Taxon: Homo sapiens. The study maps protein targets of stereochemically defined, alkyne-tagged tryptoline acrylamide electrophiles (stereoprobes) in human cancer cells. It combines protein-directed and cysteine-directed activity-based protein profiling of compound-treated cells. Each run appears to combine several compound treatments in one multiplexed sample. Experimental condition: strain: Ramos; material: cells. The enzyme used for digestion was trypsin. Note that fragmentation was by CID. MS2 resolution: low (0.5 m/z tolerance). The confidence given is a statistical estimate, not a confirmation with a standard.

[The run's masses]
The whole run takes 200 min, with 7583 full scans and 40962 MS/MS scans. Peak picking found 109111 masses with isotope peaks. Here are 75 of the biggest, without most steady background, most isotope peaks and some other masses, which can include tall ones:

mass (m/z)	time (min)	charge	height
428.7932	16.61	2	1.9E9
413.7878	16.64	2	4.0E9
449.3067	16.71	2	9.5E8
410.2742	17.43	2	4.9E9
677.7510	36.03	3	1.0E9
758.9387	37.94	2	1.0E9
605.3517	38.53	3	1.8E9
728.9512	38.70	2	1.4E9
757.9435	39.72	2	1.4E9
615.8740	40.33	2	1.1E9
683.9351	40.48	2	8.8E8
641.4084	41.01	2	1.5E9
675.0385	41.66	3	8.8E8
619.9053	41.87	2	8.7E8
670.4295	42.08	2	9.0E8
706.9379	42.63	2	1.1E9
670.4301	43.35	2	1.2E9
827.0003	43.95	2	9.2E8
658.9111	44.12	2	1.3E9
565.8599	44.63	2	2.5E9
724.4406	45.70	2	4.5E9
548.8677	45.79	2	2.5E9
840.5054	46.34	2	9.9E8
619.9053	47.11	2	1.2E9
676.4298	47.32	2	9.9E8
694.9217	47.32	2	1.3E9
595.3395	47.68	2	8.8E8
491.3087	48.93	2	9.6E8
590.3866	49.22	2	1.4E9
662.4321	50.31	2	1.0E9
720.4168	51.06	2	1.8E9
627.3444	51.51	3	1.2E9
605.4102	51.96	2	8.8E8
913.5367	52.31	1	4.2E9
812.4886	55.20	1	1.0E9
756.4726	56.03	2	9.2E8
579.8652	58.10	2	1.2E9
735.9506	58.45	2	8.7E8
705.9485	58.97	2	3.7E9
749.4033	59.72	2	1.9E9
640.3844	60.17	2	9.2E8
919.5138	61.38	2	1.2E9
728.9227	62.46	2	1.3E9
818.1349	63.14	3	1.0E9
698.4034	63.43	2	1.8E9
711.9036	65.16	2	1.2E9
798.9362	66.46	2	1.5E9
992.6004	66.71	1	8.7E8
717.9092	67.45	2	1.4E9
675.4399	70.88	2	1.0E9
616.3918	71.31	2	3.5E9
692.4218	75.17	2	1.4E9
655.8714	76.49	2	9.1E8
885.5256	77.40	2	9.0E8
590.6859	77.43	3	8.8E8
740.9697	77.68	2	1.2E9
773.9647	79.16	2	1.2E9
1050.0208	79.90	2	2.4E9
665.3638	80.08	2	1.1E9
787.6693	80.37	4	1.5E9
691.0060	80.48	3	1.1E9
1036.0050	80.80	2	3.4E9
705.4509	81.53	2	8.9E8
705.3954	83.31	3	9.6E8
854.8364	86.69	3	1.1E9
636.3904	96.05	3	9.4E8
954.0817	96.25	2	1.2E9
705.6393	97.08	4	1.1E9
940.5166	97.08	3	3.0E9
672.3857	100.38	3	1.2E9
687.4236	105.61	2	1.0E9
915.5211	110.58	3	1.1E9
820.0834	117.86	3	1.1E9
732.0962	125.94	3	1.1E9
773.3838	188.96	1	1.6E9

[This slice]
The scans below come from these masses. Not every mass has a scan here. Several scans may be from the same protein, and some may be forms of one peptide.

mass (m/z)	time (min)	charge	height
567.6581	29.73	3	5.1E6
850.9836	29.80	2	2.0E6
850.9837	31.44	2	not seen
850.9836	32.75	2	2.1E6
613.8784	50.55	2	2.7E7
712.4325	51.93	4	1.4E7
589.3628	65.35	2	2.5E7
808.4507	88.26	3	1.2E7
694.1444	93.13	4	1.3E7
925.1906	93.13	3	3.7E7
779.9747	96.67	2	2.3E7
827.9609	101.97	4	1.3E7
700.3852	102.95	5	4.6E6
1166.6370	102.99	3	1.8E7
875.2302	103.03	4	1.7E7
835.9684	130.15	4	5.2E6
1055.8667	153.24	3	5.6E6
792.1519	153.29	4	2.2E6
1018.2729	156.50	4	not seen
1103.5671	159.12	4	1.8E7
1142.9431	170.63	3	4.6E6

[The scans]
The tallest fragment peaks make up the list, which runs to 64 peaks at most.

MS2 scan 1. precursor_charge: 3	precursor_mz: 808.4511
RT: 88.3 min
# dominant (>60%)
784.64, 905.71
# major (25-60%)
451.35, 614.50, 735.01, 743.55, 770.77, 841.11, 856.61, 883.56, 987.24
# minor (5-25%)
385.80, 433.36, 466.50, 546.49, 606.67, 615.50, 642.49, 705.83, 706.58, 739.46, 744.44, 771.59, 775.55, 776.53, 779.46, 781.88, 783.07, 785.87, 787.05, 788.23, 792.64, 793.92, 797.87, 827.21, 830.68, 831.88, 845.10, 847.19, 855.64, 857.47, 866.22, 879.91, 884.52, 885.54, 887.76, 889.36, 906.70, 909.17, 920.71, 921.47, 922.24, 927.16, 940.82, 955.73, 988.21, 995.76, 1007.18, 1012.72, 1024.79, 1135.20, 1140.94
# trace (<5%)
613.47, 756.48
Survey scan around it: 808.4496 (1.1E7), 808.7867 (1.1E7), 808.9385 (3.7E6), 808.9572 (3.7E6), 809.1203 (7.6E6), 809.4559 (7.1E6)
Proposed sequence: (tmtpro)-HNDVIPTMAQGVIEYK(tmtpro)
P(correct): 0.99
Fragment matches: b4^2+ (385.80) | y1 (451.35) | y2 (614.50) | y2 iso1 (615.50) | b9^2+ (642.49) | b10^2+ (706.58) | b11^2+ (735.01) | y3 (743.55) | y3 iso1 (744.44) | y11^2+ (770.77) | b12^2+ (784.64) | b13^2+ (841.11) | a5 (855.64) | y4 (856.61) | y4 iso1 (857.47) | b5 (883.56) | b5 iso1 (884.52) | b14^2+ (905.71) | y5 (955.73) | b15^2+ (987.24) | y6 (1012.72)

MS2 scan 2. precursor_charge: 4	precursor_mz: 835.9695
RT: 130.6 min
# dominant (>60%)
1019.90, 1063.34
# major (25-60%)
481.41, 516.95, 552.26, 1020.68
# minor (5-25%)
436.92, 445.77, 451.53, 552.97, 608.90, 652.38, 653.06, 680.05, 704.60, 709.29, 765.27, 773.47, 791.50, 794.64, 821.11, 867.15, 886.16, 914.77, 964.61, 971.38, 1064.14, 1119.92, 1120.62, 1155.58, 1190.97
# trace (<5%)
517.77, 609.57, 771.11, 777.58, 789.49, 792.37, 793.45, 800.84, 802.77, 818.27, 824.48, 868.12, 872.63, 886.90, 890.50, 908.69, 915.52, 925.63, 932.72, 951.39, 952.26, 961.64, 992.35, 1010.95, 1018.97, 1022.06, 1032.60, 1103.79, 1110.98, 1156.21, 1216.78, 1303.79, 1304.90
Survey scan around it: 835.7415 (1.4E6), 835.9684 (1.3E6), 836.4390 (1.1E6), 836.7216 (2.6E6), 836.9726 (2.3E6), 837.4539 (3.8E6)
Proposed sequence: (tmtpro)-NVGESVAAALSPLGIEVDIDVEHGGK(tmtpro)R
P(correct): 0.99
Fragment matches: b6^2+ (445.77) | b7^2+ (481.41) | b8^2+ (516.95) | b9^2+ (552.26) | b10^2+ (608.90) | b11^2+ (652.38) | y16^3+ (680.05) | b5-H2O (773.47) | b5 (791.50) | b5 iso1 (792.37) | y13^2+ (886.16) | b6 (890.50) | y14^2+ (914.77) | b7 (961.64) | y15^2+ (971.38) | y16^2+ (1019.90) | b8 (1032.60) | y17^2+ (1063.34) | b9 (1103.79) | y18^2+ (1119.92) | y19^2+ (1155.58) | b10 (1216.78) | b11 (1303.79) | b11 iso1 (1304.90)

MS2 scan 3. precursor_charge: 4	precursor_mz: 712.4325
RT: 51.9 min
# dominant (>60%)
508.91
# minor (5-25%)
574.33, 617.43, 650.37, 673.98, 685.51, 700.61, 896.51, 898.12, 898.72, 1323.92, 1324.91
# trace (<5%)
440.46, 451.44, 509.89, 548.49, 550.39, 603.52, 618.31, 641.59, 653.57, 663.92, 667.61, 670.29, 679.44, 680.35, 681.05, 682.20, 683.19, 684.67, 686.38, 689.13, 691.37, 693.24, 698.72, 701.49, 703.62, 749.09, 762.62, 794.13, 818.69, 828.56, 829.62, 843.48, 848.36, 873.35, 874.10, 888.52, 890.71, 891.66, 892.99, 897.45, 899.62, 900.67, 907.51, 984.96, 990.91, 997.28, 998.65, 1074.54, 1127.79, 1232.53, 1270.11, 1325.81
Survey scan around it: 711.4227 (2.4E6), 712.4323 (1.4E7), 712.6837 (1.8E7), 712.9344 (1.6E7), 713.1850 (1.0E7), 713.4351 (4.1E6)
Proposed sequence: (tmtpro)-AAK(tmtpro)PK(tmtpro)DPVEVAQPSEVLR
P(correct): 0.99
Fragment matches: b3^2+ (440.46) | b6^3+ (508.91) | b9^3+ (617.43) | b10^3+ (650.37) | y6 (700.61) | b6^2+ (762.62) | y15^2+ (984.96) | y9 (998.65) | b12^2+ (1074.54) | y12 (1323.92) | y12 iso1 (1324.91)

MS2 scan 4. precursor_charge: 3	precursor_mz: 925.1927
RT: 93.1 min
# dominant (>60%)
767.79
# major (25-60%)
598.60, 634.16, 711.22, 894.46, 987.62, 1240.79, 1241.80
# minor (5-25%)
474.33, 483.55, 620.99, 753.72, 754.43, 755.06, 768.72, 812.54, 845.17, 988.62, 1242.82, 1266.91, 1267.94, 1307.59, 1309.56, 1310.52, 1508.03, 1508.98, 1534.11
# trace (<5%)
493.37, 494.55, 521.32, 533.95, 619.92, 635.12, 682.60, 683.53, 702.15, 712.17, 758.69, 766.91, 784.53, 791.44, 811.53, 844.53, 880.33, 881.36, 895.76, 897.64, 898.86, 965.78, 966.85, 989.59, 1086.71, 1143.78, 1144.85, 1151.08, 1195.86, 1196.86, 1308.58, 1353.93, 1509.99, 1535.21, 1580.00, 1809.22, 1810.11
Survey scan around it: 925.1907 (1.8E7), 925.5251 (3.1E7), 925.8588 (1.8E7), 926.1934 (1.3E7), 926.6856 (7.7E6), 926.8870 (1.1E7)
Proposed sequence: (tmtpro)-K(tmtpro)IDTEAPGLPGVPVTTDAMPR
P(correct): 0.99
Fragment matches: y4 (474.33) | b3^2+ (483.55) | b5^2+ (598.60) | y12^2+ (620.99) | b6^2+ (634.16) | b7^2+ (682.60) | b8^2+ (711.22) | y15^2+ (754.43) | b9^2+ (767.79) | y7 (791.44) | b11^2+ (844.53) | b12^2+ (894.46) | b3 (965.78) | b3 iso1 (966.85) | y9 (987.62) | y9 iso1 (988.62) | y10 (1086.71) | y11 (1143.78) | y11 iso1 (1144.85) | b17^2+ (1151.08) | b5 (1195.86) | b5 iso1 (1196.86) | y12 (1240.79) | y12 iso1 (1241.80) | b6 (1266.91) | b6 iso1 (1267.94) | y13 (1353.93) | y15 (1508.03) | y15 iso1 (1508.98) | b9 (1534.11) | b9 iso1 (1535.21)

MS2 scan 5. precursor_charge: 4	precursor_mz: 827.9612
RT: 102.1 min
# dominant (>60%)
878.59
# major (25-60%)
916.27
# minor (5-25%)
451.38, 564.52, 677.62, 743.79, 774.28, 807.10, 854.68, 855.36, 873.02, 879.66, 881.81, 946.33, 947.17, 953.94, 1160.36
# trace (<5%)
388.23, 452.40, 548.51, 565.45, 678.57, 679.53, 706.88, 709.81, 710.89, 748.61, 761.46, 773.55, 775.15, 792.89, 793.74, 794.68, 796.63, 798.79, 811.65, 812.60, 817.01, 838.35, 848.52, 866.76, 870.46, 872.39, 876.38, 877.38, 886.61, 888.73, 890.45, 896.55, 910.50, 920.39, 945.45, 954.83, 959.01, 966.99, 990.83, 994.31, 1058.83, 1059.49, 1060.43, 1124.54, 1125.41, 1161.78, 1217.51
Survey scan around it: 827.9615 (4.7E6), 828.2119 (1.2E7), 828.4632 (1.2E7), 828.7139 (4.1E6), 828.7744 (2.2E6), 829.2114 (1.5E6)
Proposed sequence: (tmtpro)-K(tmtpro)TGEAYVQFEEPEMANQALLK(tmtpro)
P(correct): 0.99
Fragment matches: y1 (451.38) | y1 iso1 (452.40) | y2 (564.52) | y2 iso1 (565.45) | y3 (677.62) | y3 iso1 (678.57) | b7^2+ (679.53) | y4 (748.61) | b9^2+ (817.01) | b3-NH3 (878.59) | b3-NH3 iso1 (879.66) | b10^2+ (881.81) | b11^2+ (946.33) | b15^2+ (1160.36)

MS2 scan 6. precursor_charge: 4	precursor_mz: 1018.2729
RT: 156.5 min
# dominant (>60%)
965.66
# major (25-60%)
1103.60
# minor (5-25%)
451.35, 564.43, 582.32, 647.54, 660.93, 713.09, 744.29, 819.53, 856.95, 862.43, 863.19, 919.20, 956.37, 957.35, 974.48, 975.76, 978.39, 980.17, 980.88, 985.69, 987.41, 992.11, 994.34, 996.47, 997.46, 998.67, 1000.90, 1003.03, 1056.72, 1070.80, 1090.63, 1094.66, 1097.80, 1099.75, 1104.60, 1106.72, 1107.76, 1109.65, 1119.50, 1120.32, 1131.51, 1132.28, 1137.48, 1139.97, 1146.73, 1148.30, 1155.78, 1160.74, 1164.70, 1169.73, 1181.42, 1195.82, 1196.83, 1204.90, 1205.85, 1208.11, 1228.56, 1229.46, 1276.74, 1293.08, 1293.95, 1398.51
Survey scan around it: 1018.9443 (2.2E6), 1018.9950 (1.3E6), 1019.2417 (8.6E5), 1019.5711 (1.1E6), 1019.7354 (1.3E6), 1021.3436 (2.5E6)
Proposed sequence: (tmtpro)-VPDFYFHTIGQTSNSLTNQEPIAVENVEALEFR
P(correct): 0.90
Fragment matches: y3 (451.35) | y4 (564.43) | b9^2+ (713.09) | y13^2+ (744.29) | y17^2+ (980.17) | y29^3+ (1103.60) | y9 (1106.72) | y20^2+ (1137.48) | y11 (1276.74) | b20^2+ (1293.08)

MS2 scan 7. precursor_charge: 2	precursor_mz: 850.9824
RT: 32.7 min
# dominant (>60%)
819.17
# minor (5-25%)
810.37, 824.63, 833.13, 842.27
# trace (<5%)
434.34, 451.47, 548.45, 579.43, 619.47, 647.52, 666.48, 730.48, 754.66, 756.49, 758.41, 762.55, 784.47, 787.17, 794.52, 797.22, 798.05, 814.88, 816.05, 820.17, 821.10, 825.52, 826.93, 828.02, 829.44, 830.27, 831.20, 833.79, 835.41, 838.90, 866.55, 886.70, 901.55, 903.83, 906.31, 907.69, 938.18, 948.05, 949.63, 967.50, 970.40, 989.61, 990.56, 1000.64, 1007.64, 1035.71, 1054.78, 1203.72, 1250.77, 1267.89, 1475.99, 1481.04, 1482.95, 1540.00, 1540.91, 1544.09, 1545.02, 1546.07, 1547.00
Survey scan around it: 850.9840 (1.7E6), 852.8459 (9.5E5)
Proposed sequence: (tmtpro)-ENVM(ox)LQSQK(tmtpro)
P(correct): 0.90
Fragment matches: b1 (434.34) | y1 (451.47) | b3 (647.52) | y3 (666.48) | precursor-H2O^2+ (842.27) | b6 (1035.71)

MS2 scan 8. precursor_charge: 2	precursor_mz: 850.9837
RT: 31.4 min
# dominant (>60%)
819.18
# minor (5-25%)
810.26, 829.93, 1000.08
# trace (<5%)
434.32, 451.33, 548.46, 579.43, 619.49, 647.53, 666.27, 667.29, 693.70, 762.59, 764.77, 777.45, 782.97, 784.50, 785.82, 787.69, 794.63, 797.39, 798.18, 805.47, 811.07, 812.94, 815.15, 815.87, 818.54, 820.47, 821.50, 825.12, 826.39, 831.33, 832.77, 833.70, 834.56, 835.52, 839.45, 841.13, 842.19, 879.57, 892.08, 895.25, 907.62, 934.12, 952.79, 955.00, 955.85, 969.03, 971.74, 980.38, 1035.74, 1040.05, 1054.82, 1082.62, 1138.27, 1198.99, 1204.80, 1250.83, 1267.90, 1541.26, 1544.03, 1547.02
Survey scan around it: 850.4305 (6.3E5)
Proposed sequence: (tmtpro)-ENVM(ox)LQSQK(tmtpro)
P(correct): 0.90
Fragment matches: y1 (451.33) | b3 (647.53) | precursor-H2O^2+ (842.19) | a5 (879.57)

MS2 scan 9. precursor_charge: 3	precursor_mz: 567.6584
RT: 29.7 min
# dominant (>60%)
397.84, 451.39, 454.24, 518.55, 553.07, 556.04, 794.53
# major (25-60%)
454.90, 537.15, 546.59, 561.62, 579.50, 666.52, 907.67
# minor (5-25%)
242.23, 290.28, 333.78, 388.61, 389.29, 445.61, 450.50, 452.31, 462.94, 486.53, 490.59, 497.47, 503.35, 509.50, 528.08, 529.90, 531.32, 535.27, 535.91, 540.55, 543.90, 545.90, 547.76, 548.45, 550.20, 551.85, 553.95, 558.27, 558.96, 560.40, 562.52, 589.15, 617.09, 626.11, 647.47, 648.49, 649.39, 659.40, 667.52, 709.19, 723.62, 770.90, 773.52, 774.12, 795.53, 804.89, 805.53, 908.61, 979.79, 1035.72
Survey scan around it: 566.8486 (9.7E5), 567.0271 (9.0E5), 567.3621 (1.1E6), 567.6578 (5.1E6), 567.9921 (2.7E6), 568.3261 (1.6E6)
The same neutral mass as scan 7, at another charge, but 3 min earlier. Shared peaks include scan 7's b3, b6, y1 and y3.
Proposed sequence: (tmtpro)-ENVM(ox)LQSQK(tmtpro)
P(correct): 0.99
Fragment matches: y2^2+ (290.28) | y3^2+ (333.78) | y4^2+ or b4^2+ (397.84) | y1 (451.39) | y1 iso1 (452.31) | y5^2+ or b5^2+ (454.24) | b6-H2O^2+ (509.50) | b6^2+ (518.55) | y6^2+ (528.08) | b2-NH3 (531.32) | b2 (548.45) | b7-H2O^2+ (553.07) | y2 (579.50) | b8-H2O^2+ (617.09) | b8^2+ (626.11) | b3 (647.47) | y3 (666.52) | y3 iso1 (667.52) | y4 or b4 (794.53) | y5 or b5 (907.67) | b6 (1035.72)

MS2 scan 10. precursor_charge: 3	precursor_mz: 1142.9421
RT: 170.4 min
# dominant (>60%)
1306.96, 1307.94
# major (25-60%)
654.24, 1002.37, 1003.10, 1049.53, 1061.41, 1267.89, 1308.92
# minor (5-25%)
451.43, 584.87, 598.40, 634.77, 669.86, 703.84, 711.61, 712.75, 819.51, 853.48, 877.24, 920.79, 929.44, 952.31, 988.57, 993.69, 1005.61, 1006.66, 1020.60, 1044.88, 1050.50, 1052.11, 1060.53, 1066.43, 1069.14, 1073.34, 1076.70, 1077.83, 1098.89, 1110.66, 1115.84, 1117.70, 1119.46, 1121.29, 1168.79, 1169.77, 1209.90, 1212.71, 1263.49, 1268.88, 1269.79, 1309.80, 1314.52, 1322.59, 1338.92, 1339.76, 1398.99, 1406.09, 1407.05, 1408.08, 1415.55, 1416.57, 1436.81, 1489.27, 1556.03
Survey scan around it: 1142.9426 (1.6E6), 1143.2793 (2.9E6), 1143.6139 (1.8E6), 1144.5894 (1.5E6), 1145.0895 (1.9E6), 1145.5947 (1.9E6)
Proposed sequence: (tmtpro)-SLDAQSVYVATDSESYVPELQQLFK(tmtpro) as its M+1 isotope
P(correct): 0.40
Not ruled out: (tmtpro)-SLDAQSVYVATDSESYVPELQ(deam)QLFK(tmtpro), 0.25; (tmtpro)-SLDAQSVYVATDSESYVPELQQ(deam)LFK(tmtpro), 0.20
Fragment matches, taking the likeliest candidate: y1 (451.43) | y8^2+ (654.24) | y9^2+ (703.84) | y3 (711.61) | b5 (819.51) | b14-H2O^2+ (877.24) | b15-H2O^2+ (920.79) | b16-H2O^2+ (1002.37) | b7 (1005.61) | y15^2+ (1044.88) | b8 (1168.79) | y7 (1209.90) | b9 (1267.89) | b9 iso1 (1268.88) | y8 (1306.96) | b10 (1338.92) | y9 (1406.09)

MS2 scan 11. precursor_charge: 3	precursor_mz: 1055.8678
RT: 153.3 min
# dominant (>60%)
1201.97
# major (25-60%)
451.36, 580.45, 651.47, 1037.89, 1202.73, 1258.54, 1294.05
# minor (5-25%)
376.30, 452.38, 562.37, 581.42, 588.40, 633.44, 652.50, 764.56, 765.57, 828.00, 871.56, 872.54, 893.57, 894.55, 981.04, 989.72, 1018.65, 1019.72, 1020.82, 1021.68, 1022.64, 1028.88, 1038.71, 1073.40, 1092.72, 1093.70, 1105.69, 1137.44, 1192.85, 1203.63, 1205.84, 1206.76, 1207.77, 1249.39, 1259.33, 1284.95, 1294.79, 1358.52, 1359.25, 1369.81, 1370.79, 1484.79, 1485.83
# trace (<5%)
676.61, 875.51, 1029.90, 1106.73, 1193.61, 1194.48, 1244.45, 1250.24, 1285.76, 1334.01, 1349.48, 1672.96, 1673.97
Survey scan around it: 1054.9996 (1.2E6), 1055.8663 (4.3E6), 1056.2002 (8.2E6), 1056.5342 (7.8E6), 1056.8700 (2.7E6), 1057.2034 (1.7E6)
Proposed sequence: (tmtpro)-APDPWFSTYDSTC(cam)QIAQEIAEK(tmtpro)
P(correct): 0.99
Fragment matches: b1 (376.30) | y1 (451.36) | y1 iso1 (452.38) | y2-H2O (562.37) | y2 (580.45) | y2 iso1 (581.42) | b3 (588.40) | y3-H2O (633.44) | y3 (651.47) | y3 iso1 (652.50) | y4 (764.56) | y4 iso1 (765.57) | b12-H2O^2+ (828.00) | b5 (871.56) | b5 iso1 (872.54) | y5-H2O (875.51) | y5 (893.57) | y5 iso1 (894.55) | b6 (1018.65) | b6 iso1 (1019.72) | y6 (1021.68) | y6 iso1 (1022.64) | b15^2+ (1037.89) | y7 (1092.72) | y7 iso1 (1093.70) | b7 (1105.69) | b7 iso1 (1106.73) | b18-H2O^2+ (1192.85) | b18^2+ (1201.97) | y8 (1205.84) | b8 (1206.76) | b8 iso1 (1207.77) | b19-H2O^2+ (1249.39) | b19^2+ (1258.54) | b20^2+ (1294.05) | b21^2+ (1358.52) | b9 (1369.81) | b9 iso1 (1370.79) | b10 (1484.79) | b10 iso1 (1485.83) | b12 (1672.96) | b12 iso1 (1673.97)

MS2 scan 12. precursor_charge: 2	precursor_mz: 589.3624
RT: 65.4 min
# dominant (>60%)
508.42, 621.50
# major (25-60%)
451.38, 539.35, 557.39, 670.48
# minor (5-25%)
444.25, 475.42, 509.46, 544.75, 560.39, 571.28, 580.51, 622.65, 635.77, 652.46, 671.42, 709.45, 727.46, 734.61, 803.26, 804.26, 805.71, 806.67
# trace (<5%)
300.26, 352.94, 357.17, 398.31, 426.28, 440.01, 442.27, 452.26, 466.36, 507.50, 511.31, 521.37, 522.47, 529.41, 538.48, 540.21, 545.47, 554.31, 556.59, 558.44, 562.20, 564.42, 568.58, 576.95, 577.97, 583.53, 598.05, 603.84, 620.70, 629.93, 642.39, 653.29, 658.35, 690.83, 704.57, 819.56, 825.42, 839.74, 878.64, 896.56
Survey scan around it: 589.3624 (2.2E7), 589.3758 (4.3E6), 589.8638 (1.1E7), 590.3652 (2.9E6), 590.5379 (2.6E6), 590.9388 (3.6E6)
Proposed sequence: no peptide assigned

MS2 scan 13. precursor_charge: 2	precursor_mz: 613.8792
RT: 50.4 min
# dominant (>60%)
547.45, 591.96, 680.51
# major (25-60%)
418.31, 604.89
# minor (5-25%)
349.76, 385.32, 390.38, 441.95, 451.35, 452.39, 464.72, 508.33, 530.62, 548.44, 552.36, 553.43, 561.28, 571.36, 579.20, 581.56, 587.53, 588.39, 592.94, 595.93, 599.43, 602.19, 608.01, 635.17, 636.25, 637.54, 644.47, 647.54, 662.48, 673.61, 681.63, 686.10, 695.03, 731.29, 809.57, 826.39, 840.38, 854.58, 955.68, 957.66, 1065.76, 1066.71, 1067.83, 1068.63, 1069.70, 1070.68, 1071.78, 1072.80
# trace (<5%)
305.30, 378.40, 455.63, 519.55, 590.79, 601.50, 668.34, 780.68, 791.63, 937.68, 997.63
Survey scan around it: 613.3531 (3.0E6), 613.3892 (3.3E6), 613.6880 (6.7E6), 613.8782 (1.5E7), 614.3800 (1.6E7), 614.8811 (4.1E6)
Proposed sequence: (tmtpro)-LEPPLTPR
P(correct): 0.95
Fragment matches: a1 (390.38) | b1 (418.31) | a2 (519.55) | b2 (547.45) | b2 iso1 (548.44) | precursor-H2O^2+ (604.89) | b3 (644.47) | y6-H2O (662.48) | y6 (680.51) | y6 iso1 (681.63) | y7 (809.57) | b5 (854.58) | b6-H2O (937.68) | b6 (955.68)

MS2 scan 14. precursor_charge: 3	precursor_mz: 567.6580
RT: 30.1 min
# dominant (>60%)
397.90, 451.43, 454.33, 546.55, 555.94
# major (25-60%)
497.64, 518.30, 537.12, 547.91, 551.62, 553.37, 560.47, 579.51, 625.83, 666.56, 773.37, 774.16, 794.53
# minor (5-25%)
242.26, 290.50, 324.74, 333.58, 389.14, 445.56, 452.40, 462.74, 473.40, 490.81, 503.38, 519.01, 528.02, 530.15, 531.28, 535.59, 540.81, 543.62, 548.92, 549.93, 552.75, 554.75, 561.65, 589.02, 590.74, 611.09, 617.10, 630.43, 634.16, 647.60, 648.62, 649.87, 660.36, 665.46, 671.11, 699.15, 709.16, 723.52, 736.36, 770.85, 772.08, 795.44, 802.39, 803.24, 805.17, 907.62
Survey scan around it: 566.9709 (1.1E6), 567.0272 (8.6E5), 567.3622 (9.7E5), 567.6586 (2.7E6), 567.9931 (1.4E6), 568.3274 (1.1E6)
Same precursor as scan 9 and at about the same time. Shared peaks include scan 9's b6^2+, y1, y2, y2^2+, y3 and y6^2+.
Proposed sequence: (tmtpro)-ENVM(ox)LQSQK(tmtpro)
P(correct): 0.99
Fragment matches: y2^2+ (290.50) | y4^2+ or b4^2+ (397.90) | b5-H2O^2+ or y5-H2O^2+ (445.56) | y1 (451.43) | y1 iso1 (452.40) | y5^2+ or b5^2+ (454.33) | b6^2+ (518.30) | y6^2+ (528.02) | y2 (579.51) | b8-H2O^2+ (617.10) | b3-NH3 (630.43) | y3 (666.56) | y4 or b4 (794.53) | y5 or b5 (907.62)

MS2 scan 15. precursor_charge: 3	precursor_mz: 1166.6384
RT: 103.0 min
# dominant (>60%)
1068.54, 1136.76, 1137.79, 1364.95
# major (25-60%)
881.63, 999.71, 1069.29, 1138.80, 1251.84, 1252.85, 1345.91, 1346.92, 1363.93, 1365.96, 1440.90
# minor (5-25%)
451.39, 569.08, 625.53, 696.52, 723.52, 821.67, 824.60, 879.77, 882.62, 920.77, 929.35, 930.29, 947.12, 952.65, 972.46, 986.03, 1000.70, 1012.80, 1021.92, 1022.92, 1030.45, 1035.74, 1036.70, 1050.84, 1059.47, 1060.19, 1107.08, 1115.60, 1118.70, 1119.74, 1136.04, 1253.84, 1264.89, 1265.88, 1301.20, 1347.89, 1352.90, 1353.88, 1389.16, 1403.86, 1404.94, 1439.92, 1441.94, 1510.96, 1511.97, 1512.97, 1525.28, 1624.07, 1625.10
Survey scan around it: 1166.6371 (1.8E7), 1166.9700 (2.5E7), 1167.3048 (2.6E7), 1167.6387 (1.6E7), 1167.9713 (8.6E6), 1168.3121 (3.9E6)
Proposed sequence: NQQLHTVTLQTVPLTTVIASTDPSAGTGSQK(tmtpro)
P(correct): 0.99
Fragment matches: y1 (451.39) | y9^2+ (569.08) | y4 (723.52) | b7 (821.67) | y5 (824.60) | b16-H2O^2+ (879.77) | y6 (881.63) | y6 iso1 (882.62) | b17-H2O^2+ (929.35) | y7 (952.65) | b19^2+ (1030.45) | b9 (1035.74) | b9 iso1 (1036.70) | y19^2+ (1068.54) | y9 (1136.76) | y9 iso1 (1137.79) | y10 (1251.84) | y10 iso1 (1252.85) | b11 or b24-H2O^2+ (1264.89) | b12-H2O (1345.91) | y11 (1352.90) | b12 (1363.93) | y25^2+ (1389.16) | y12 (1439.92) | y13 (1510.96) | y14 (1624.07) | y14 iso1 (1625.10)

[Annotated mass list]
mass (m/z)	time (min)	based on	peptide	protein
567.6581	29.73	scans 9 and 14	(tmtpro)-ENVM(ox)LQSQK(tmtpro)	ELF1
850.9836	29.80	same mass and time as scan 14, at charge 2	(tmtpro)-ENVM(ox)LQSQK(tmtpro)	ELF1
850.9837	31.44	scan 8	(tmtpro)-ENVM(ox)LQSQK(tmtpro)	ELF1
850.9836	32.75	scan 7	(tmtpro)-ENVM(ox)LQSQK(tmtpro)	ELF1
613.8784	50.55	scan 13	(tmtpro)-LEPPLTPR	C15orf39
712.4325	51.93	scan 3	(tmtpro)-AAK(tmtpro)PK(tmtpro)DPVEVAQPSEVLR	ELF1
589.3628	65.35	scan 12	unlabelled	-
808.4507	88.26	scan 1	(tmtpro)-HNDVIPTMAQGVIEYK(tmtpro)	PDK1
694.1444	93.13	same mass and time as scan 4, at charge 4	(tmtpro)-K(tmtpro)IDTEAPGLPGVPVTTDAMPR	C15orf39
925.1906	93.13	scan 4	(tmtpro)-K(tmtpro)IDTEAPGLPGVPVTTDAMPR	C15orf39
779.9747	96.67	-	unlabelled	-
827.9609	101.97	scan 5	(tmtpro)-K(tmtpro)TGEAYVQFEEPEMANQALLK(tmtpro)	GRSF1
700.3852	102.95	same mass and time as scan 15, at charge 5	NQQLHTVTLQTVPLTTVIASTDPSAGTGSQK(tmtpro)	ELF1
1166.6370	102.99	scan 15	NQQLHTVTLQTVPLTTVIASTDPSAGTGSQK(tmtpro)	ELF1
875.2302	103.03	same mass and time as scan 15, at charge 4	NQQLHTVTLQTVPLTTVIASTDPSAGTGSQK(tmtpro)	ELF1
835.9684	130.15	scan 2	(tmtpro)-NVGESVAAALSPLGIEVDIDVEHGGK(tmtpro)R	SQSTM1
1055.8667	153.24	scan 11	(tmtpro)-APDPWFSTYDSTC(cam)QIAQEIAEK(tmtpro)	STX8
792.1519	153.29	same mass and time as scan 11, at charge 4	(tmtpro)-APDPWFSTYDSTC(cam)QIAQEIAEK(tmtpro)	STX8
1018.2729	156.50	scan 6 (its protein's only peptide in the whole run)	(tmtpro)-VPDFYFHTIGQTSNSLTNQEPIAVENVEALEFR	BTBD8 (rests on one peptide)
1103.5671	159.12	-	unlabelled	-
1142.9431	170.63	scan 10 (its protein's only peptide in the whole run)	(tmtpro)-SLDAQSVYVATDSESYVPELQQLFK(tmtpro) as its M+1 isotope (modification uncertain)	POFUT1 (rests on one peptide)

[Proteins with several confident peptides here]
- Scans 3, 7, 8, 9, 14 and 15: 3 peptides of ETS-related transcription factor Elf-1 (ELF1, P32519). These scans cover residues 352-369, 435-465 and 482-490 of its 619 residues.
- Scans 4 and 13: 2 peptides of Uncharacterized protein C15orf39 (C15orf39, Q6ZRI6). These scans cover residues 359-366 and 620-640 of its 1047 residues.